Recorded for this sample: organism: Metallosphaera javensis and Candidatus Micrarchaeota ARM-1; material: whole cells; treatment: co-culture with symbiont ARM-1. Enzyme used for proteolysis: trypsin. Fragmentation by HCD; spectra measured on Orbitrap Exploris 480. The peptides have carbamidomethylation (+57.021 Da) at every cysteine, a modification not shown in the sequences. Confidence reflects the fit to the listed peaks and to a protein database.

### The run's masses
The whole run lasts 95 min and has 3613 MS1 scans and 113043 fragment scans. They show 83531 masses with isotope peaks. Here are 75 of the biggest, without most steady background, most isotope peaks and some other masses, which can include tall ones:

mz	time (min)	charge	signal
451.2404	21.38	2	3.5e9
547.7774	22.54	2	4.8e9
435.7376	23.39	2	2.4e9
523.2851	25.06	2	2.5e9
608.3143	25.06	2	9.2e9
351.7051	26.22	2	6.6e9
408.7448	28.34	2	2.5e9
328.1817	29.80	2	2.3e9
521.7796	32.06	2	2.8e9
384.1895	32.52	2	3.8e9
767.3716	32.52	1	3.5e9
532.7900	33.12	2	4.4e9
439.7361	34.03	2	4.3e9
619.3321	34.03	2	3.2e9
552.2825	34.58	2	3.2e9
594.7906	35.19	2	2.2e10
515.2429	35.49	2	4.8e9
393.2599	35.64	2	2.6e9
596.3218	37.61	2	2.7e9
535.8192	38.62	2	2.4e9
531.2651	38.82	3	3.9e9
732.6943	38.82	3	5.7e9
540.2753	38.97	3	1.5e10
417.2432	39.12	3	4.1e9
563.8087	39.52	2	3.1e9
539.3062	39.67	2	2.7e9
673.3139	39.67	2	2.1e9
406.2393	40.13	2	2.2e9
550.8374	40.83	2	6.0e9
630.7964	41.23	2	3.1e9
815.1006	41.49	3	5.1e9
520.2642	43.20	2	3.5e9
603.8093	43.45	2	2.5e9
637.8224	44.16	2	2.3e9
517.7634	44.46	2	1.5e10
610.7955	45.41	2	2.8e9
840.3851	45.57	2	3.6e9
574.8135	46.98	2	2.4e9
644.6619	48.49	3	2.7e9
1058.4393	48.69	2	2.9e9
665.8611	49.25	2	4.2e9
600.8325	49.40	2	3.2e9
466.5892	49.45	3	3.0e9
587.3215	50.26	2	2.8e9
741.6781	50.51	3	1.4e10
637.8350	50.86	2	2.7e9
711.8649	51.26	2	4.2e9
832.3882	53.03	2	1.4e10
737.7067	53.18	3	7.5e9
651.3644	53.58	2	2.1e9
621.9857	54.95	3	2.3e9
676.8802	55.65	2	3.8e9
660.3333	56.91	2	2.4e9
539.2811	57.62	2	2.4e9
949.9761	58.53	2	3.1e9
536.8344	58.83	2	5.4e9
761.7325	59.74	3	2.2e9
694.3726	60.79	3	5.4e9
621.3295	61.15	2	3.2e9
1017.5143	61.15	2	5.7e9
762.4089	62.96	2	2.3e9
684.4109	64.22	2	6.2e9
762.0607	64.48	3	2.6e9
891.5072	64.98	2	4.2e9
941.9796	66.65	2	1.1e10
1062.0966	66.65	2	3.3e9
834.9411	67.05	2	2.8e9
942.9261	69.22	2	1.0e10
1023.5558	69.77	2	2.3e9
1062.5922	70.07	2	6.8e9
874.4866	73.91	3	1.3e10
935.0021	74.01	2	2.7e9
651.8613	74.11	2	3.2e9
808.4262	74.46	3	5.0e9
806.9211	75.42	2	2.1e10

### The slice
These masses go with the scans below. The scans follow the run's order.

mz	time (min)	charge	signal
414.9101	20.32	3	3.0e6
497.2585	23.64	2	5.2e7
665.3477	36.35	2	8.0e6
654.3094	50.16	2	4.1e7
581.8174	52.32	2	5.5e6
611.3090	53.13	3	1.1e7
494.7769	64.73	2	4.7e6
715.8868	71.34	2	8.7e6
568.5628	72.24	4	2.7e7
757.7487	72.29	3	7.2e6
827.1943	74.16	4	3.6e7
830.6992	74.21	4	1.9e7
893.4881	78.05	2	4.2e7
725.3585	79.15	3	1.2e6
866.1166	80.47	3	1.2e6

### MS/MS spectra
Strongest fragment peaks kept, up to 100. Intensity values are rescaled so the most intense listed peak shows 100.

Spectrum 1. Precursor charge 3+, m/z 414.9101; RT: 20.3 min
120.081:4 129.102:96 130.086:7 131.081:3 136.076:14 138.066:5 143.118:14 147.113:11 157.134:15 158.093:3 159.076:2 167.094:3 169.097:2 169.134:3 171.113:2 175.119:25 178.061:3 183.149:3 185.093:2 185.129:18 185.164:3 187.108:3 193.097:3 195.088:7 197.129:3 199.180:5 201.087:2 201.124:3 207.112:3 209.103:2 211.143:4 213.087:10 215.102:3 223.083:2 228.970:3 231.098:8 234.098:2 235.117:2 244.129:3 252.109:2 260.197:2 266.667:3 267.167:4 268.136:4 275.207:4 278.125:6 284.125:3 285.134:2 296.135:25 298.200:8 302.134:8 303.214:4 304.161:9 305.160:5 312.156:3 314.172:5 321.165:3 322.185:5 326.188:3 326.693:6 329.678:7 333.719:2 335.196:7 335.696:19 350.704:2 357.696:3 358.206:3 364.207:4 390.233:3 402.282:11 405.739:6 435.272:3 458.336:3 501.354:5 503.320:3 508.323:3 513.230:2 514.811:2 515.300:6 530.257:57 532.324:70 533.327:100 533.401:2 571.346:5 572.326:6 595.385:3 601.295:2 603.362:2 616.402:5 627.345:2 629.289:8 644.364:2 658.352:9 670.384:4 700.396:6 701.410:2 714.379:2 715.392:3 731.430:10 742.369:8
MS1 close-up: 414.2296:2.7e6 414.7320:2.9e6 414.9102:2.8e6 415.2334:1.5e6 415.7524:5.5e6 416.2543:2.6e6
Fragment ions: y(1)-NH3 = 158.093, y(1) = 175.119, a(2) = 201.124, y(2) = 303.214, y(3) = 402.282, y(4) = 501.354, a(5) = 601.295, b(5) = 629.289, a(6) = 714.379, b(6) = 742.369
Interpretation: IDRDELVVKR
Conf.: probable, 90%

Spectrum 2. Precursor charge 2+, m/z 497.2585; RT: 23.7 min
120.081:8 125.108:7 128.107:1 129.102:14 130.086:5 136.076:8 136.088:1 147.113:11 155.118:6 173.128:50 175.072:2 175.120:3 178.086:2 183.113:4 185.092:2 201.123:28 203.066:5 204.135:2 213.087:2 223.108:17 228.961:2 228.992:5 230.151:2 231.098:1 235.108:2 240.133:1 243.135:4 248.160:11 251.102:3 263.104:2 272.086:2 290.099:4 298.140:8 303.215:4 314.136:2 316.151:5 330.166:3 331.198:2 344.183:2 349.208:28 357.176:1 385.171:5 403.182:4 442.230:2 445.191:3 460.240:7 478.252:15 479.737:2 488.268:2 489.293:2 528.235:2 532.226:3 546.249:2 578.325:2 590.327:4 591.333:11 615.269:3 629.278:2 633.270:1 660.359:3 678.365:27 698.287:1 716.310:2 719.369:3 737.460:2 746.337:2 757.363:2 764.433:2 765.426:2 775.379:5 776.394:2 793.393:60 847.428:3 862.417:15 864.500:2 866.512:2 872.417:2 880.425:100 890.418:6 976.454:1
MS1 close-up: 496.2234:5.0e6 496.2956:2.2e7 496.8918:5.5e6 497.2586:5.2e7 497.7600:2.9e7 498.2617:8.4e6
Fragment ions: y(1)-H2O = 129.102, y(1)-NH3 = 130.086, y(1) = 147.113, a(2) = 173.128, internal SD-CO = 175.072, b(2)-H2O = 183.113, b(2) = 201.123, internal SD = 203.066, internal ET-H2O = 213.087, y(2)-H2O = 230.151, internal ET = 231.098, internal LE = 243.135, y(2) = 248.160, internal SDS-H2O = 272.086, internal SDS = 290.099, b(3)-H2O = 298.140, b(3) = 316.151, internal SLE = 330.166, y(3)-H2O = 331.198, internal LET = 344.183, y(3) = 349.208, b(4)-H2O = 385.171, b(4) = 403.182, internal DSLE = 445.191, y(4)-H2O = 460.240, y(4) = 478.252, y(5) = 591.333, y(6)-H2O = 660.359, y(6) = 678.365, y(7)-H2O = 775.379, y(7) = 793.393, y(8)-H2O = 862.417, y(8) = 880.425
Interpretation: LSDSLETTK
Conf.: confident, 99%

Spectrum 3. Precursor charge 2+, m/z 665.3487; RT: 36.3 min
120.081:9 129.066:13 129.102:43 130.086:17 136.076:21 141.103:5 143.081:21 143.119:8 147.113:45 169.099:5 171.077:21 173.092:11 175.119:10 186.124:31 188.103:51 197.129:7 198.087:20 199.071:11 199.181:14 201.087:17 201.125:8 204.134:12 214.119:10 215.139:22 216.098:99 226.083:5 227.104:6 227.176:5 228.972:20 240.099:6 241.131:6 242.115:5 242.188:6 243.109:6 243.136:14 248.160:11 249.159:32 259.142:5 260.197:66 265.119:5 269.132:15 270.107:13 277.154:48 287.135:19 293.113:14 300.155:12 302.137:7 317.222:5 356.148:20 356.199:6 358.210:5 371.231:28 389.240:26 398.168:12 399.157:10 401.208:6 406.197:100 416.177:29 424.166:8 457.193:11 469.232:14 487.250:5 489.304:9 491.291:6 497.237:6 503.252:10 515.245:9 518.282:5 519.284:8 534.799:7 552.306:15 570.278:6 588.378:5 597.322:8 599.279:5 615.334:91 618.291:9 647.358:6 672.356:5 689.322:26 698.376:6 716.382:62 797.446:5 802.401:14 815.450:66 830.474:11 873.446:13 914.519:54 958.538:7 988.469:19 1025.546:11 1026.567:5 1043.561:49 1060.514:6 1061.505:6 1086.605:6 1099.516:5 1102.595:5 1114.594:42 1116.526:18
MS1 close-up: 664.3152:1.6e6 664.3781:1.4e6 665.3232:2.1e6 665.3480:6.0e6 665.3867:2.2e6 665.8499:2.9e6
Fragment ions: y(1)-H2O = 129.102, y(1)-NH3 = 130.086, y(1) = 147.113, internal TA = 173.092, a(2) = 188.103, b(2)-H2O = 198.087, b(2)-NH3 = 199.071, internal AE = 201.087, internal VT = 201.125, internal EL-CO = 215.139, b(2) = 216.098, internal PE = 227.104, y(2)-H2O = 242.188, internal EL = 243.136, a(3) = 259.142, y(2) = 260.197, b(3)-NH3 = 270.107, b(3) = 287.135, internal AEV = 300.155, internal TAE = 302.137, internal PEE = 356.148, y(3)-H2O = 371.231, y(3) = 389.240, b(4)-H2O = 398.168, b(4) = 416.177, internal TPEE = 457.193, internal PEEL = 469.232, a(5) = 487.250, b(5)-H2O = 497.237, b(5) = 515.245, y(4) = 518.282, y(5)-H2O = 597.322, y(5) = 615.334, y(6)-H2O = 698.376, y(6) = 716.382, y(7)-H2O = 797.446, y(7) = 815.450, y(8) = 914.519, y(9)-H2O = 1025.546, y(9) = 1043.561, y(10) = 1114.594
Interpretation: NTAEVVTPEELK
Conf.: confident, 99%
Probable second peptide in the scan: NVQDAIADAEQR, charge 2, m/z 665.32; its peaks: y(1) = 175.119, b(2) = 214.119, y(6) = 689.322, y(7) = 802.401, y(8) = 873.446, y(9) = 988.469, y(10) = 1116.526

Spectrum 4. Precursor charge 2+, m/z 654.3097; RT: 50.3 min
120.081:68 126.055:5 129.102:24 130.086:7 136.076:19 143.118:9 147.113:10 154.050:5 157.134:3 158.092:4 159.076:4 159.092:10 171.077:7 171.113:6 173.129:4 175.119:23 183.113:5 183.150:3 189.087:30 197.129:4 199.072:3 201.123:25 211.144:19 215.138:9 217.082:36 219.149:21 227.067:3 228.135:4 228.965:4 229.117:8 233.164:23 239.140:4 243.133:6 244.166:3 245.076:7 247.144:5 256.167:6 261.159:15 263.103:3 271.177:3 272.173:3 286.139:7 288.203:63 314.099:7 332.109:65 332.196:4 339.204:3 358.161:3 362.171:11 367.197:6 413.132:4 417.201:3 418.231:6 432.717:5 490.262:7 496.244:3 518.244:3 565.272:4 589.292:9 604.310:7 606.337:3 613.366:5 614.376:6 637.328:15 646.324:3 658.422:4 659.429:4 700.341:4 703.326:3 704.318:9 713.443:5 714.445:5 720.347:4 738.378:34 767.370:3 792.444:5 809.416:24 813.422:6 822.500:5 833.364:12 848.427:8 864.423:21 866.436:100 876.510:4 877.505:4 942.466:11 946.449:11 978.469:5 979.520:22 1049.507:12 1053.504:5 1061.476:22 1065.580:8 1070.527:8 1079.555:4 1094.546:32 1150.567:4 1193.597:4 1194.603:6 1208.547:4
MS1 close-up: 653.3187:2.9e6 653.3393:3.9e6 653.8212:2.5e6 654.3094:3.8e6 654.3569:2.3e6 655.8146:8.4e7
Fragment ions: F immonium = 120.081, y(1)-NH3 = 158.092, y(1) = 175.119, a(2) = 219.149, b(2) = 247.144, y(2)-NH3 = 271.177, internal GDI = 286.139, y(2) = 288.203, internal DLE = 358.161, b(3) = 362.171, y(5) = 589.292, y(6) = 704.318, y(7) = 833.364, y(8) = 946.449, y(9) = 1061.476, y(10) = 1208.547
Interpretation: VFDLEDEGDIR
Conf.: confident, 99%

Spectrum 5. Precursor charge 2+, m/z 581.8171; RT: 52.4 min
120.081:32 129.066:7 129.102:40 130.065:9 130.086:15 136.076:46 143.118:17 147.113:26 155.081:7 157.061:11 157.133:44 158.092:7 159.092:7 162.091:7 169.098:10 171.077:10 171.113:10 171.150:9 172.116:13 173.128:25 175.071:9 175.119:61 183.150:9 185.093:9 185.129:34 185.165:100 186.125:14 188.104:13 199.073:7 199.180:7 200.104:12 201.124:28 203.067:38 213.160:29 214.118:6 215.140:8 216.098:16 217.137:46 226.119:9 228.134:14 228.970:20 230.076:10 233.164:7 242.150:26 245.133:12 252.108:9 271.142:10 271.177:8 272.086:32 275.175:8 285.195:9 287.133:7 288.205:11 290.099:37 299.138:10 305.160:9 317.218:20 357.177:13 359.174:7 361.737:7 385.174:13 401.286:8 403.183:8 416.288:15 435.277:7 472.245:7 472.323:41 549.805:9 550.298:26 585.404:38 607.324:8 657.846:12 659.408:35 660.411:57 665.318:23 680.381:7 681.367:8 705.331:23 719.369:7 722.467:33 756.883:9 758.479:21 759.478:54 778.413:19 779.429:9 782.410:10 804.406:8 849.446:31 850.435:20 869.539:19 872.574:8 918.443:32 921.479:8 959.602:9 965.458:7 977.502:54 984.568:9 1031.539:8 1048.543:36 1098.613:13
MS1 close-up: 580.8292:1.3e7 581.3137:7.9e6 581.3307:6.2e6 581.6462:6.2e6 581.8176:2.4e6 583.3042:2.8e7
Fragment ions: F immonium = 120.081, a(2) = 157.133, y(1)-NH3 = 158.092, y(1) = 175.119, b(2) = 185.129, internal AGA = 200.104, b(3) = 242.150, internal AGAA = 271.142, y(2)-NH3 = 287.133, y(4) = 550.298, y(5) = 665.318, y(6) = 778.413, y(7) = 849.446, y(9) = 977.502, y(10) = 1048.543
Interpretation: IAGAALDVFER at M+1
Conf.: confident, 99%

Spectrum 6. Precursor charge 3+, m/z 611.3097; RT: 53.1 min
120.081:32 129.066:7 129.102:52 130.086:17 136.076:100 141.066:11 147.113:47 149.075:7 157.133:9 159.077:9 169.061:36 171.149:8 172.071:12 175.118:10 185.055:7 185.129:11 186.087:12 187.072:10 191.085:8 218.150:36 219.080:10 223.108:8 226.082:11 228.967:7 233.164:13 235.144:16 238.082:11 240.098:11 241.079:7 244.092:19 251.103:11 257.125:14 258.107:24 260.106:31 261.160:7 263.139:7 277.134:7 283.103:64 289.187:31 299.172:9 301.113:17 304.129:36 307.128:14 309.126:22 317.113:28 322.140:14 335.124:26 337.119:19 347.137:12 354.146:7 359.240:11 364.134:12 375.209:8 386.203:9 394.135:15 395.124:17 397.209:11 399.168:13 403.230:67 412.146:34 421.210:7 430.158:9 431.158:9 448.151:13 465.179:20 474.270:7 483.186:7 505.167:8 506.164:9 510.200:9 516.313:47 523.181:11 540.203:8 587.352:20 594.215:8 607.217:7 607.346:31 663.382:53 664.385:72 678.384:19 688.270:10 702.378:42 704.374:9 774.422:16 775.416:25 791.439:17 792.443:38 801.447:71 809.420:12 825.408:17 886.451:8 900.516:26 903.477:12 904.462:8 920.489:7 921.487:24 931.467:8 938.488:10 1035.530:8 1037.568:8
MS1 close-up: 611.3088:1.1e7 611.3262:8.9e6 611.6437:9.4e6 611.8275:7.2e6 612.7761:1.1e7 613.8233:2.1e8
Fragment ions: F immonium = 120.081, y(1)-H2O = 129.102, y(1)-NH3 = 130.086, Y immonium = 136.076, y(1) = 147.113, a(2) = 233.164, b(4)-NH3²⁺ = 235.144, b(2) = 261.160, y(3) = 397.209, y(5) = 607.346, y(6) = 678.384, b(6) = 704.374, y(7) = 809.420
Interpretation: LFKPSMMSTMAPLSYK
Conf.: probable, 85%
Alternative assignments: anything else [unlikely, 15%]

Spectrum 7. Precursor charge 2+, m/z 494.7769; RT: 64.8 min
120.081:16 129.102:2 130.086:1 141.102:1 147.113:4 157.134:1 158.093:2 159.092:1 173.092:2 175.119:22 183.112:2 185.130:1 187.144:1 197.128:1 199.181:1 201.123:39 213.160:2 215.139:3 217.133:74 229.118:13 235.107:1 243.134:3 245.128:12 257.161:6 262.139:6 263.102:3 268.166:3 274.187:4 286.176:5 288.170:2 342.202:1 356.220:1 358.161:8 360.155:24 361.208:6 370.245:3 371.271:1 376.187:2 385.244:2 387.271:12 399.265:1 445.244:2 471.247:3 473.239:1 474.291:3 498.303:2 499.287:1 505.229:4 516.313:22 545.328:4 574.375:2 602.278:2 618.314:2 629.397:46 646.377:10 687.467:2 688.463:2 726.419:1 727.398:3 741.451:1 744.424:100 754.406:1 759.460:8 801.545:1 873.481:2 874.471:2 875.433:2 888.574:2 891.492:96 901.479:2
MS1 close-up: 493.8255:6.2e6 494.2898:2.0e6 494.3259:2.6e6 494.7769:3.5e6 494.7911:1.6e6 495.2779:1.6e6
Fragment ions: F immonium = 120.081, y(1)-NH3 = 158.093, y(1) = 175.119, y(2)-NH3 = 257.161, y(2) = 274.187, y(3)-NH3 = 370.245, b(3) = 376.187, y(3) = 387.271, y(7)²⁺ = 445.244, b(4) = 505.229, b(5) = 602.278
Interpretation: VFEEPLVR
Conf.: likely, 75%
Alternative assignments: anything else [unlikely, 25%]

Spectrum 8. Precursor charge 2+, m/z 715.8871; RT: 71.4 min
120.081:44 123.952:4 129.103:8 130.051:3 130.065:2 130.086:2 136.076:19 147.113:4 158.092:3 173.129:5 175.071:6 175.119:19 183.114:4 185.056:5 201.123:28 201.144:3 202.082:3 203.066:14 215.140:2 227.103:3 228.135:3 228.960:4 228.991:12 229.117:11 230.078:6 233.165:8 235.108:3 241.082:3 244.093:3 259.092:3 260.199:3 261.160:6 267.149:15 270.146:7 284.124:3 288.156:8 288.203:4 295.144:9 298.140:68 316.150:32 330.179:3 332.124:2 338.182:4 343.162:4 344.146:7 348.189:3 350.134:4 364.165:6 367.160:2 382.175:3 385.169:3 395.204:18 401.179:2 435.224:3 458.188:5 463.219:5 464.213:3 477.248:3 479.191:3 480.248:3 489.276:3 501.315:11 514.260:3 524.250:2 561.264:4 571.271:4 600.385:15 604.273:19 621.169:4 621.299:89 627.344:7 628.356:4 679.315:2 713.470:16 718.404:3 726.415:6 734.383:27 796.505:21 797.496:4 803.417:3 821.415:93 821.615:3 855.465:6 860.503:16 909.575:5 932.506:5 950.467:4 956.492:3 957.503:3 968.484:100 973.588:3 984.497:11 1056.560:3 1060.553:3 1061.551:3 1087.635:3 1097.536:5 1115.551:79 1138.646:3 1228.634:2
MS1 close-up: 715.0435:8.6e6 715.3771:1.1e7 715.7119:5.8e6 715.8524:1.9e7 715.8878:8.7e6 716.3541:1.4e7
Fragment ions: y(1)-NH3 = 158.092, y(1) = 175.119, a(2) = 201.123, b(2) = 229.117, y(2) = 288.203, a(3) = 316.150, b(3) = 344.146, b(4) = 458.188, y(4) = 501.315, b(5) = 571.271, y(5) = 600.385, y(6) = 713.470, y(7)-CH4SO = 796.505, y(7) = 860.503, y(8) = 973.588, y(9) = 1087.635
Interpretation: DLDNIM(+15.99)IVNVLR
Conf.: confident, 99%

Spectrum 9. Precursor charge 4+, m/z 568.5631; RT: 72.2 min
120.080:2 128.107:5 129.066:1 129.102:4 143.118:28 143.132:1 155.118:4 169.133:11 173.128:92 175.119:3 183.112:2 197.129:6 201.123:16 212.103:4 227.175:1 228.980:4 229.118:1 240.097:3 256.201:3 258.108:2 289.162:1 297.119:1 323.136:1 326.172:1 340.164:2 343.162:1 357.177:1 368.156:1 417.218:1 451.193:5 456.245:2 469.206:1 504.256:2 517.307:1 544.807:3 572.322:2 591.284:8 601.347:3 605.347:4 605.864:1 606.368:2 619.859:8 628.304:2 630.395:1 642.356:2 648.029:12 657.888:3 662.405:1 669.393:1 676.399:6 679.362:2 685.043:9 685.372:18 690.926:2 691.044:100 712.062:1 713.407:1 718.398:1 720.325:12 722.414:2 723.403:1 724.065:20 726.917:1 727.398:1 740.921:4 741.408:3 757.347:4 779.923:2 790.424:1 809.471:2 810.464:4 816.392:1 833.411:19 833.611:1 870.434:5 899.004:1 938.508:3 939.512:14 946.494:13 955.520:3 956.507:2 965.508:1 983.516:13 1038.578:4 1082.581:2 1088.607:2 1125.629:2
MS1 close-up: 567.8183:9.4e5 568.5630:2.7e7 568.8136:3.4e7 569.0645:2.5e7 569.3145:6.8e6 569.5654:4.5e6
Fragment ions: a(2) = 173.128, y(1) = 175.119, b(2)-H2O = 183.112, b(2) = 201.123, internal IL = 227.175, internal VE = 229.118, internal EQ-H2O = 240.097, internal LK(+14.02) = 256.201, internal EQ = 258.108, y(2) = 289.162, internal VEQ = 357.177, y(3) = 417.218, internal VEQV = 456.245, y(4) = 504.256, y(9)²⁺ = 544.807, y(14)³⁺ = 572.322, y(5) = 591.284, y(10)²⁺ = 601.347, y(15)³⁺ = 605.347, y(16)³⁺ = 648.029, y(11)²⁺ = 657.888, y(17)³⁺ = 691.044, y(6) = 720.325, y(12)²⁺ = 722.414, y(18)³⁺ = 724.065, y(13)²⁺ = 779.923, y(7)-NH3 = 816.392, y(7) = 833.411, y(15)-NH3²⁺ = 899.004, y(8) = 946.494, y(9) = 1088.607
Interpretation: TVEQVRDEILK(+14.02)ILESSQNR
Conf.: probable, 90%

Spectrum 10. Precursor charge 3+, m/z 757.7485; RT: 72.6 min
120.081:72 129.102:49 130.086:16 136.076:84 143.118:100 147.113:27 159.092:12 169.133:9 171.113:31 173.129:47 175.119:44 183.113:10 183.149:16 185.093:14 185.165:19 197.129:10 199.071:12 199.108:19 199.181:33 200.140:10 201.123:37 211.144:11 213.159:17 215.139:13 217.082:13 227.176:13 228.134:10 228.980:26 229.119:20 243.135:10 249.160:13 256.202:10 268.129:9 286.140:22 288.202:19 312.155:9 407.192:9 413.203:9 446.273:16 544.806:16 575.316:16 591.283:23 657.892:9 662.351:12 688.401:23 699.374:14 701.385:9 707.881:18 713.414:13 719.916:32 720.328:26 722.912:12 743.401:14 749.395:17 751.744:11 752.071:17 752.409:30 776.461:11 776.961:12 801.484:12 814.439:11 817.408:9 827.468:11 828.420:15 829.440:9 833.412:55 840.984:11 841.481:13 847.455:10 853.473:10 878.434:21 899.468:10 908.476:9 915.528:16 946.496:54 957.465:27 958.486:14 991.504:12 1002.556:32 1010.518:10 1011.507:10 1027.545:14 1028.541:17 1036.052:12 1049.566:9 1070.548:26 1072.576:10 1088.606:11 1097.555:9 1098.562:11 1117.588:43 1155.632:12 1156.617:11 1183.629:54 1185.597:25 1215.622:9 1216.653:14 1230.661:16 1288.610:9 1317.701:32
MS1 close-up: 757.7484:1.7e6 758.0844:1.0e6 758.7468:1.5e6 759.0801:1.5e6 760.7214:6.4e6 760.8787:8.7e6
Same neutral mass as scan 9, at another charge and at about the same time. Recurring here: that scan's y(1), y(5), y(6), y(7), y(8), y(9), y(9)²⁺ and y(11)²⁺.
Fragment ions: a(2) = 173.129, y(1) = 175.119, b(2)-H2O = 183.113, b(2) = 201.123, b(3)-H2O = 312.155, y(9)²⁺ = 544.806, y(5) = 591.283, y(11)²⁺ = 657.892, y(12)-H2O²⁺ = 713.414, b(12)²⁺ = 719.916, y(6) = 720.328, p-H2O³⁺ = 751.744, p-NH3³⁺ = 752.071, p-NH3³⁺ 13C = 752.409, b(13)²⁺ = 776.461, b(13)²⁺ 13C = 776.961, b(7) = 828.420, y(7) = 833.412, b(14)²⁺ = 840.984, b(14)²⁺ 13C = 841.481, y(8) = 946.496, b(8) = 957.465, y(17)-NH3²⁺ = 1027.545, y(17)²⁺ = 1036.052, b(9) = 1070.548, y(9) = 1088.606, a(10) = 1155.632, b(10) = 1183.629
Interpretation: TVEQVRDEILK(+14.02)ILESSQNR
Conf.: probable, 90%

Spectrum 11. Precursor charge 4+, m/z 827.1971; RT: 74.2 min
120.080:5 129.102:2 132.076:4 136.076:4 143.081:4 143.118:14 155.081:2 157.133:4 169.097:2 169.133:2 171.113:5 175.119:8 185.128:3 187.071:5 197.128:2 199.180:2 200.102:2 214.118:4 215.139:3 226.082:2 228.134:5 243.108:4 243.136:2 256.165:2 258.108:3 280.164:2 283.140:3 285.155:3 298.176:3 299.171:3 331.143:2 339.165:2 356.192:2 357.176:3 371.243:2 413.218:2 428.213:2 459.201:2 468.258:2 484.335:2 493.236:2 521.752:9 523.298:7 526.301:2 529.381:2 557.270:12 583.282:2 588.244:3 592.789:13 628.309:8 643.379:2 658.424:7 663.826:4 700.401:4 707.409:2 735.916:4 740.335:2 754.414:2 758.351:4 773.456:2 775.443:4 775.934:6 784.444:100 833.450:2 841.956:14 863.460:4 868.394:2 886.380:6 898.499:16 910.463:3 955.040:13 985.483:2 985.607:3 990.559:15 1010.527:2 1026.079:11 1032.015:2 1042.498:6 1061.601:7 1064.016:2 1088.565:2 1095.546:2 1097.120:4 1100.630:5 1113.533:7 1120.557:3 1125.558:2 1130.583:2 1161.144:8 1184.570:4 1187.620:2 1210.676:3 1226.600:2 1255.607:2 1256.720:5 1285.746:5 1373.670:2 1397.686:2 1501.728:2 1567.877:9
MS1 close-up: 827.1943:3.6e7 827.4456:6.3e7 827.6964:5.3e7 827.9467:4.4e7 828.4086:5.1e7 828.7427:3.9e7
Fragment ions: internal AA = 143.081, a(2) = 143.118, internal PG = 155.081, internal AI-CO = 157.133, b(2) = 171.113, y(1) = 175.119, internal AI = 185.128, internal GE = 187.071, internal GAA = 200.102, internal AAA = 214.118, b(3) = 228.134, internal GQG = 243.108, internal AAI = 256.165, internal GEA = 258.108, internal PGQ = 283.140, internal QVG = 285.155, internal GLQ = 299.171, internal CGL = 331.143, b(4)-H2O = 339.165, internal QVGA = 356.192, b(4) = 357.176, b(5) = 428.213, internal CGLQ = 459.201, internal PGQGK = 468.258, y(14)³⁺ = 523.298, y(4) = 529.381, internal PGQGKD = 583.282, b(6) = 588.244, y(11)²⁺ = 643.379, y(5) = 658.424, y(12)²⁺ = 707.409, y(13)²⁺ = 735.916, b(8)-H2O = 740.335, b(8) = 758.351, y(6) = 773.456, y(14)-H2O²⁺ = 775.443, y(14)-NH3²⁺ = 775.934, y(14)²⁺ = 784.444, y(15)-NH3²⁺ = 833.450, y(15)²⁺ = 841.956, b(9)-H2O = 868.394, y(16)²⁺ = 898.499, y(17)²⁺ = 955.040, b(10) = 985.483, y(8) = 985.607, y(18)²⁺ = 990.559, y(19)²⁺ = 1026.079, b(11) = 1042.498, y(20)²⁺ = 1061.601, y(21)²⁺ = 1097.120, y(9) = 1100.630, b(12) = 1113.533, y(23)²⁺ = 1161.144, b(13) = 1184.570, y(24)²⁺ = 1210.676, b(14) = 1255.607, y(11) = 1285.746, b(16) = 1397.686, y(14) = 1567.877
Interpretation: GIGEACGLQVGAAAAAILDPGQGKDVLDEVIK(+14.02)R
Conf.: probable, 85%
Alternative assignments: anything else [unlikely, 15%]

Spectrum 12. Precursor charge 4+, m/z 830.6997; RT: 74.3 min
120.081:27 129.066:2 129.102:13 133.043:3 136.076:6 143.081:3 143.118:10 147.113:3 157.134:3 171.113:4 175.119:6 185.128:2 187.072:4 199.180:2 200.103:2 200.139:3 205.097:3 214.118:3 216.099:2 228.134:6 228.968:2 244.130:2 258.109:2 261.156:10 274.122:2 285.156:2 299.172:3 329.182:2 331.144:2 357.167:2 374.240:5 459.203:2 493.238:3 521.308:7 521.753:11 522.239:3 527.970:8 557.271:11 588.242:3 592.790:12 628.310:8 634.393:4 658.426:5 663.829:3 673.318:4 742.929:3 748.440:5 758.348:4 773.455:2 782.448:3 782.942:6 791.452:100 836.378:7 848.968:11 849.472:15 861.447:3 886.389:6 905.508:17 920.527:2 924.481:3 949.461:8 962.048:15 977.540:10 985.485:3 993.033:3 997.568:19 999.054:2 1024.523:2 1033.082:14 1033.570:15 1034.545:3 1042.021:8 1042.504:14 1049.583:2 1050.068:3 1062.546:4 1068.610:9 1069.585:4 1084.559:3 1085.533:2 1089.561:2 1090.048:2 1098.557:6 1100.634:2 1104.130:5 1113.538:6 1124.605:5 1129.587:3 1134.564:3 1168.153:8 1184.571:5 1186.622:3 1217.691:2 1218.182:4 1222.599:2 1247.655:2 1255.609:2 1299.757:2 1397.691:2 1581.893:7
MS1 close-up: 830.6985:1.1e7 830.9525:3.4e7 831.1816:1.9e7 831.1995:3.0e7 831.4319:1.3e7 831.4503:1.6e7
Compared with scan 11, this peptide measures about 14.01 Da heavier. The peaks in common include scan 11's b(12), b(13), b(14), b(16), y(1), y(5), y(6) and y(9). Moved by the same mass, divided by the ion's charge: that scan's y(11) to 1299.757, y(13)²⁺ to 742.929, y(14) to 1581.893, y(14)²⁺ to 791.452, y(14)³⁺ to 527.970.
Fragment ions: internal GA = 129.066, C(cam) immonium = 133.043, internal AA = 143.081, a(2) = 143.118, internal AI-CO = 157.134, b(2) = 171.113, y(1) = 175.119, internal AI = 185.128, internal GE = 187.072, internal GAA = 200.103, a(3) = 200.139, internal AAA = 214.118, b(3) = 228.134, internal GEA = 258.109, internal QVG = 285.156, internal GLQ = 299.172, internal CGL = 331.144, internal CGLQ = 459.203, y(14)³⁺ = 527.970, b(6) = 588.242, y(5) = 658.426, y(13)²⁺ = 742.929, b(8) = 758.348, y(6) = 773.455, y(14)-H2O²⁺ = 782.448, y(14)-NH3²⁺ = 782.942, y(14)²⁺ = 791.452, y(15)²⁺ = 848.968, y(15)²⁺ 13C = 849.472, y(16)²⁺ = 905.508, y(17)²⁺ = 962.048, b(10) = 985.485, y(18)²⁺ = 997.568, y(19)²⁺ = 1033.082, b(11) = 1042.504, y(20)²⁺ = 1068.610, y(9) = 1100.634, y(21)²⁺ = 1104.130, b(12) = 1113.538, y(23)²⁺ = 1168.153, b(13) = 1184.571, y(24)²⁺ = 1217.691, y(24)²⁺ 13C = 1218.182, b(14) = 1255.609, y(11) = 1299.757, b(16) = 1397.691, y(14) = 1581.893
Interpretation: GIGEACGLQVGAAAAAILDPGQGK(+14.02)DVLDEVIK(+14.02)R
Conf.: possible, 60%
Alternative assignments: GIGEACGLQVGAAAAAILDPGQGK(+14.02)DVLDE(+14.02)VIKR [unlikely, 20%]; anything else [unlikely, 20%]

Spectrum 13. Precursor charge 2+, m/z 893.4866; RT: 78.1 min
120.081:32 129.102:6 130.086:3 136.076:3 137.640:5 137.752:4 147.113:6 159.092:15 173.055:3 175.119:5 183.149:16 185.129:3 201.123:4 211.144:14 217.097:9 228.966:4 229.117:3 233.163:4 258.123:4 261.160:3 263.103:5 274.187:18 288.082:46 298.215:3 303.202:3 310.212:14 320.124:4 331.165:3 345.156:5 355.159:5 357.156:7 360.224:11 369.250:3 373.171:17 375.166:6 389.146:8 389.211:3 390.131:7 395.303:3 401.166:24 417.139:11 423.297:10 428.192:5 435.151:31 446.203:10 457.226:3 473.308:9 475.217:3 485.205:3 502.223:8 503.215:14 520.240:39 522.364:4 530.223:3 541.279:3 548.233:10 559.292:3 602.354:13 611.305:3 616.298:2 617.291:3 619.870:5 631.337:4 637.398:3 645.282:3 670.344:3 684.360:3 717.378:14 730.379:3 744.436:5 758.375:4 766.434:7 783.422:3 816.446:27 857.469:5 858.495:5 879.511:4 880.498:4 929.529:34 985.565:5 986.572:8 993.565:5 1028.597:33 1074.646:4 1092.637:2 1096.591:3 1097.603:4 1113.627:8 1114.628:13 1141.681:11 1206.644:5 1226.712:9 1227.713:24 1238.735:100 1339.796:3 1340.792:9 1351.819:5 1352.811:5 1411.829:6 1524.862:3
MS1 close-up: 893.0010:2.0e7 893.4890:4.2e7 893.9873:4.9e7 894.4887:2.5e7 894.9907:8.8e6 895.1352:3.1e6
Fragment ions: W immonium = 159.092, y(1) = 175.119, y(2) = 274.187, b(3)-H2O = 357.156, b(3) = 375.166, y(3) = 389.211, b(4)-H2O = 428.192, b(4) = 446.203, b(5)-H2O = 541.279, b(5) = 559.292, y(5) = 631.337, y(6) = 744.436, y(8) = 985.565, y(9)-H2O = 1096.591, y(9)-NH3 = 1097.603, y(9) = 1114.628, y(10) = 1227.713, y(11) = 1340.792, y(12) = 1411.829
Interpretation: TSWAILQ(+0.98)QLLELDVR
Conf.: probable, 90%

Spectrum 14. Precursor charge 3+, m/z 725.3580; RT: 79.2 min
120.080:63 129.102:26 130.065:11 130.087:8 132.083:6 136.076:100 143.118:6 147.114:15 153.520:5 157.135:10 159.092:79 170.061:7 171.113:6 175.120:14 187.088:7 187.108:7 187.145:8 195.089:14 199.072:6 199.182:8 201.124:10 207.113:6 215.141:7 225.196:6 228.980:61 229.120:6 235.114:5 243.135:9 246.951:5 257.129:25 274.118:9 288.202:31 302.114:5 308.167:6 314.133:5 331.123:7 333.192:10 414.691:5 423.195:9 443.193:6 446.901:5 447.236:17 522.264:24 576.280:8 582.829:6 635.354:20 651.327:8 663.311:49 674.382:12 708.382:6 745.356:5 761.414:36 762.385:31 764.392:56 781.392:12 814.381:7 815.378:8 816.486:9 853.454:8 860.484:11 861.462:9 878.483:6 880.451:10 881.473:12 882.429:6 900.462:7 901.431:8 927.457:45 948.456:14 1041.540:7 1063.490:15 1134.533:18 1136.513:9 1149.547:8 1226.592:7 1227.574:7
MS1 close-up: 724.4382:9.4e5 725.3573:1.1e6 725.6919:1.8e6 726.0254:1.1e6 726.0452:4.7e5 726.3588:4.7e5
Fragment ions: y(1)-H2O = 129.102, y(1)-NH3 = 130.087, Y immonium = 136.076, y(1) = 147.114, W immonium = 159.092, internal VS = 187.108, b(2) = 195.089, internal LD-CO = 201.124, internal IE-CO = 215.141, internal LD = 229.120, internal IE = 243.135, internal DW-CO = 274.118, internal DW = 302.114, b(3) = 308.167, internal SEN = 331.123, y(2) = 333.192, b(4) = 423.195, y(3) = 447.236, b(5) = 522.264, y(4) = 576.280, b(6) = 635.354, y(5) = 663.311, y(6)-NH3 = 745.356, y(6) = 762.385, b(7) = 764.392, b(8) = 927.457, y(7) = 948.456, y(8) = 1063.490, y(9) = 1134.533, b(11) = 1226.592
Interpretation: GHLDVIEYIADWVSENWK
Conf.: confident, 99%

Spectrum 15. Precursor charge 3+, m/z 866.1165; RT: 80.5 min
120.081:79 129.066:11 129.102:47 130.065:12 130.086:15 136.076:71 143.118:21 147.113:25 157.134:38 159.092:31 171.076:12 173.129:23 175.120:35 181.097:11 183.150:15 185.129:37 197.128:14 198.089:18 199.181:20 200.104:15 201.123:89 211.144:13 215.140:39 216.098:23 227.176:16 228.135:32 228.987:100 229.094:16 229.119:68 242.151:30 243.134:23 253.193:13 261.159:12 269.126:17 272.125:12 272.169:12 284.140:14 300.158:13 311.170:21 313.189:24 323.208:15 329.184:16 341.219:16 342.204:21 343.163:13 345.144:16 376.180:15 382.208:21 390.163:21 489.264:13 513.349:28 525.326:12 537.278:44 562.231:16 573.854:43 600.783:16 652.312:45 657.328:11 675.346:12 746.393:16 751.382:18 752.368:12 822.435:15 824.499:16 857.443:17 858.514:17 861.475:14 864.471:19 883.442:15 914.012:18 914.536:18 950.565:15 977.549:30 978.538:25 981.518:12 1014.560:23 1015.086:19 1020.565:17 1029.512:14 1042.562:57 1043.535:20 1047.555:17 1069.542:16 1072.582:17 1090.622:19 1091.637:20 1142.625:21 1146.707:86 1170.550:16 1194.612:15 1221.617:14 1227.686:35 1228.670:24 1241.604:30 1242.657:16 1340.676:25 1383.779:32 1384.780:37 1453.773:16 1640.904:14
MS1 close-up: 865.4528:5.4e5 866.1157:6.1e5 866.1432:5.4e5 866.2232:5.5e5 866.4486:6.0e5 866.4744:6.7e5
Fragment ions: y(1)-H2O = 129.102, y(1)-NH3 = 130.086, y(1) = 147.113, W immonium = 159.092, a(2) = 201.123, b(2) = 229.119, b(3) = 342.204, y(3) = 376.180, y(4) = 489.264, y(5)-H2O = 657.328, y(5) = 675.346, y(6) = 746.393, y(7) = 883.442, y(8) = 1069.542, y(9) = 1170.550, y(10) = 1241.604, y(11) = 1340.676, y(12) = 1453.773
Interpretation: DLLQAGVDMSLLVATWHAWINDK
Conf.: confident, 99%

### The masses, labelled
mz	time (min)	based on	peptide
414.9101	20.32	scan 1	IDRDELVVKR
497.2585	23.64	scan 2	LSDSLETTK
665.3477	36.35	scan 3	NTAEVVTPEELK
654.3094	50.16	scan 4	VFDLEDEGDIR
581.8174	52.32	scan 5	IAGAALDVFER at M+1
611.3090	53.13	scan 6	LFKPSMMSTMAPLSYK
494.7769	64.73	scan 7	VFEEPLVR (uncertain)
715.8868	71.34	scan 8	DLDNIM(+15.99)IVNVLR
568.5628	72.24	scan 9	TVEQVRDEILK(+14.02)ILESSQNR
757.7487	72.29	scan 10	TVEQVRDEILK(+14.02)ILESSQNR
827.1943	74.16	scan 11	GIGEACGLQVGAAAAAILDPGQGKDVLDEVIK(+14.02)R
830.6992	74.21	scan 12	GIGEACGLQVGAAAAAILDPGQGK(+14.02)DVLDEVIK(+14.02)R (site uncertain)
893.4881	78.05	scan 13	TSWAILQ(+0.98)QLLELDVR
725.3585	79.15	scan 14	GHLDVIEYIADWVSENWK
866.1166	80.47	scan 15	DLLQAGVDMSLLVATWHAWINDK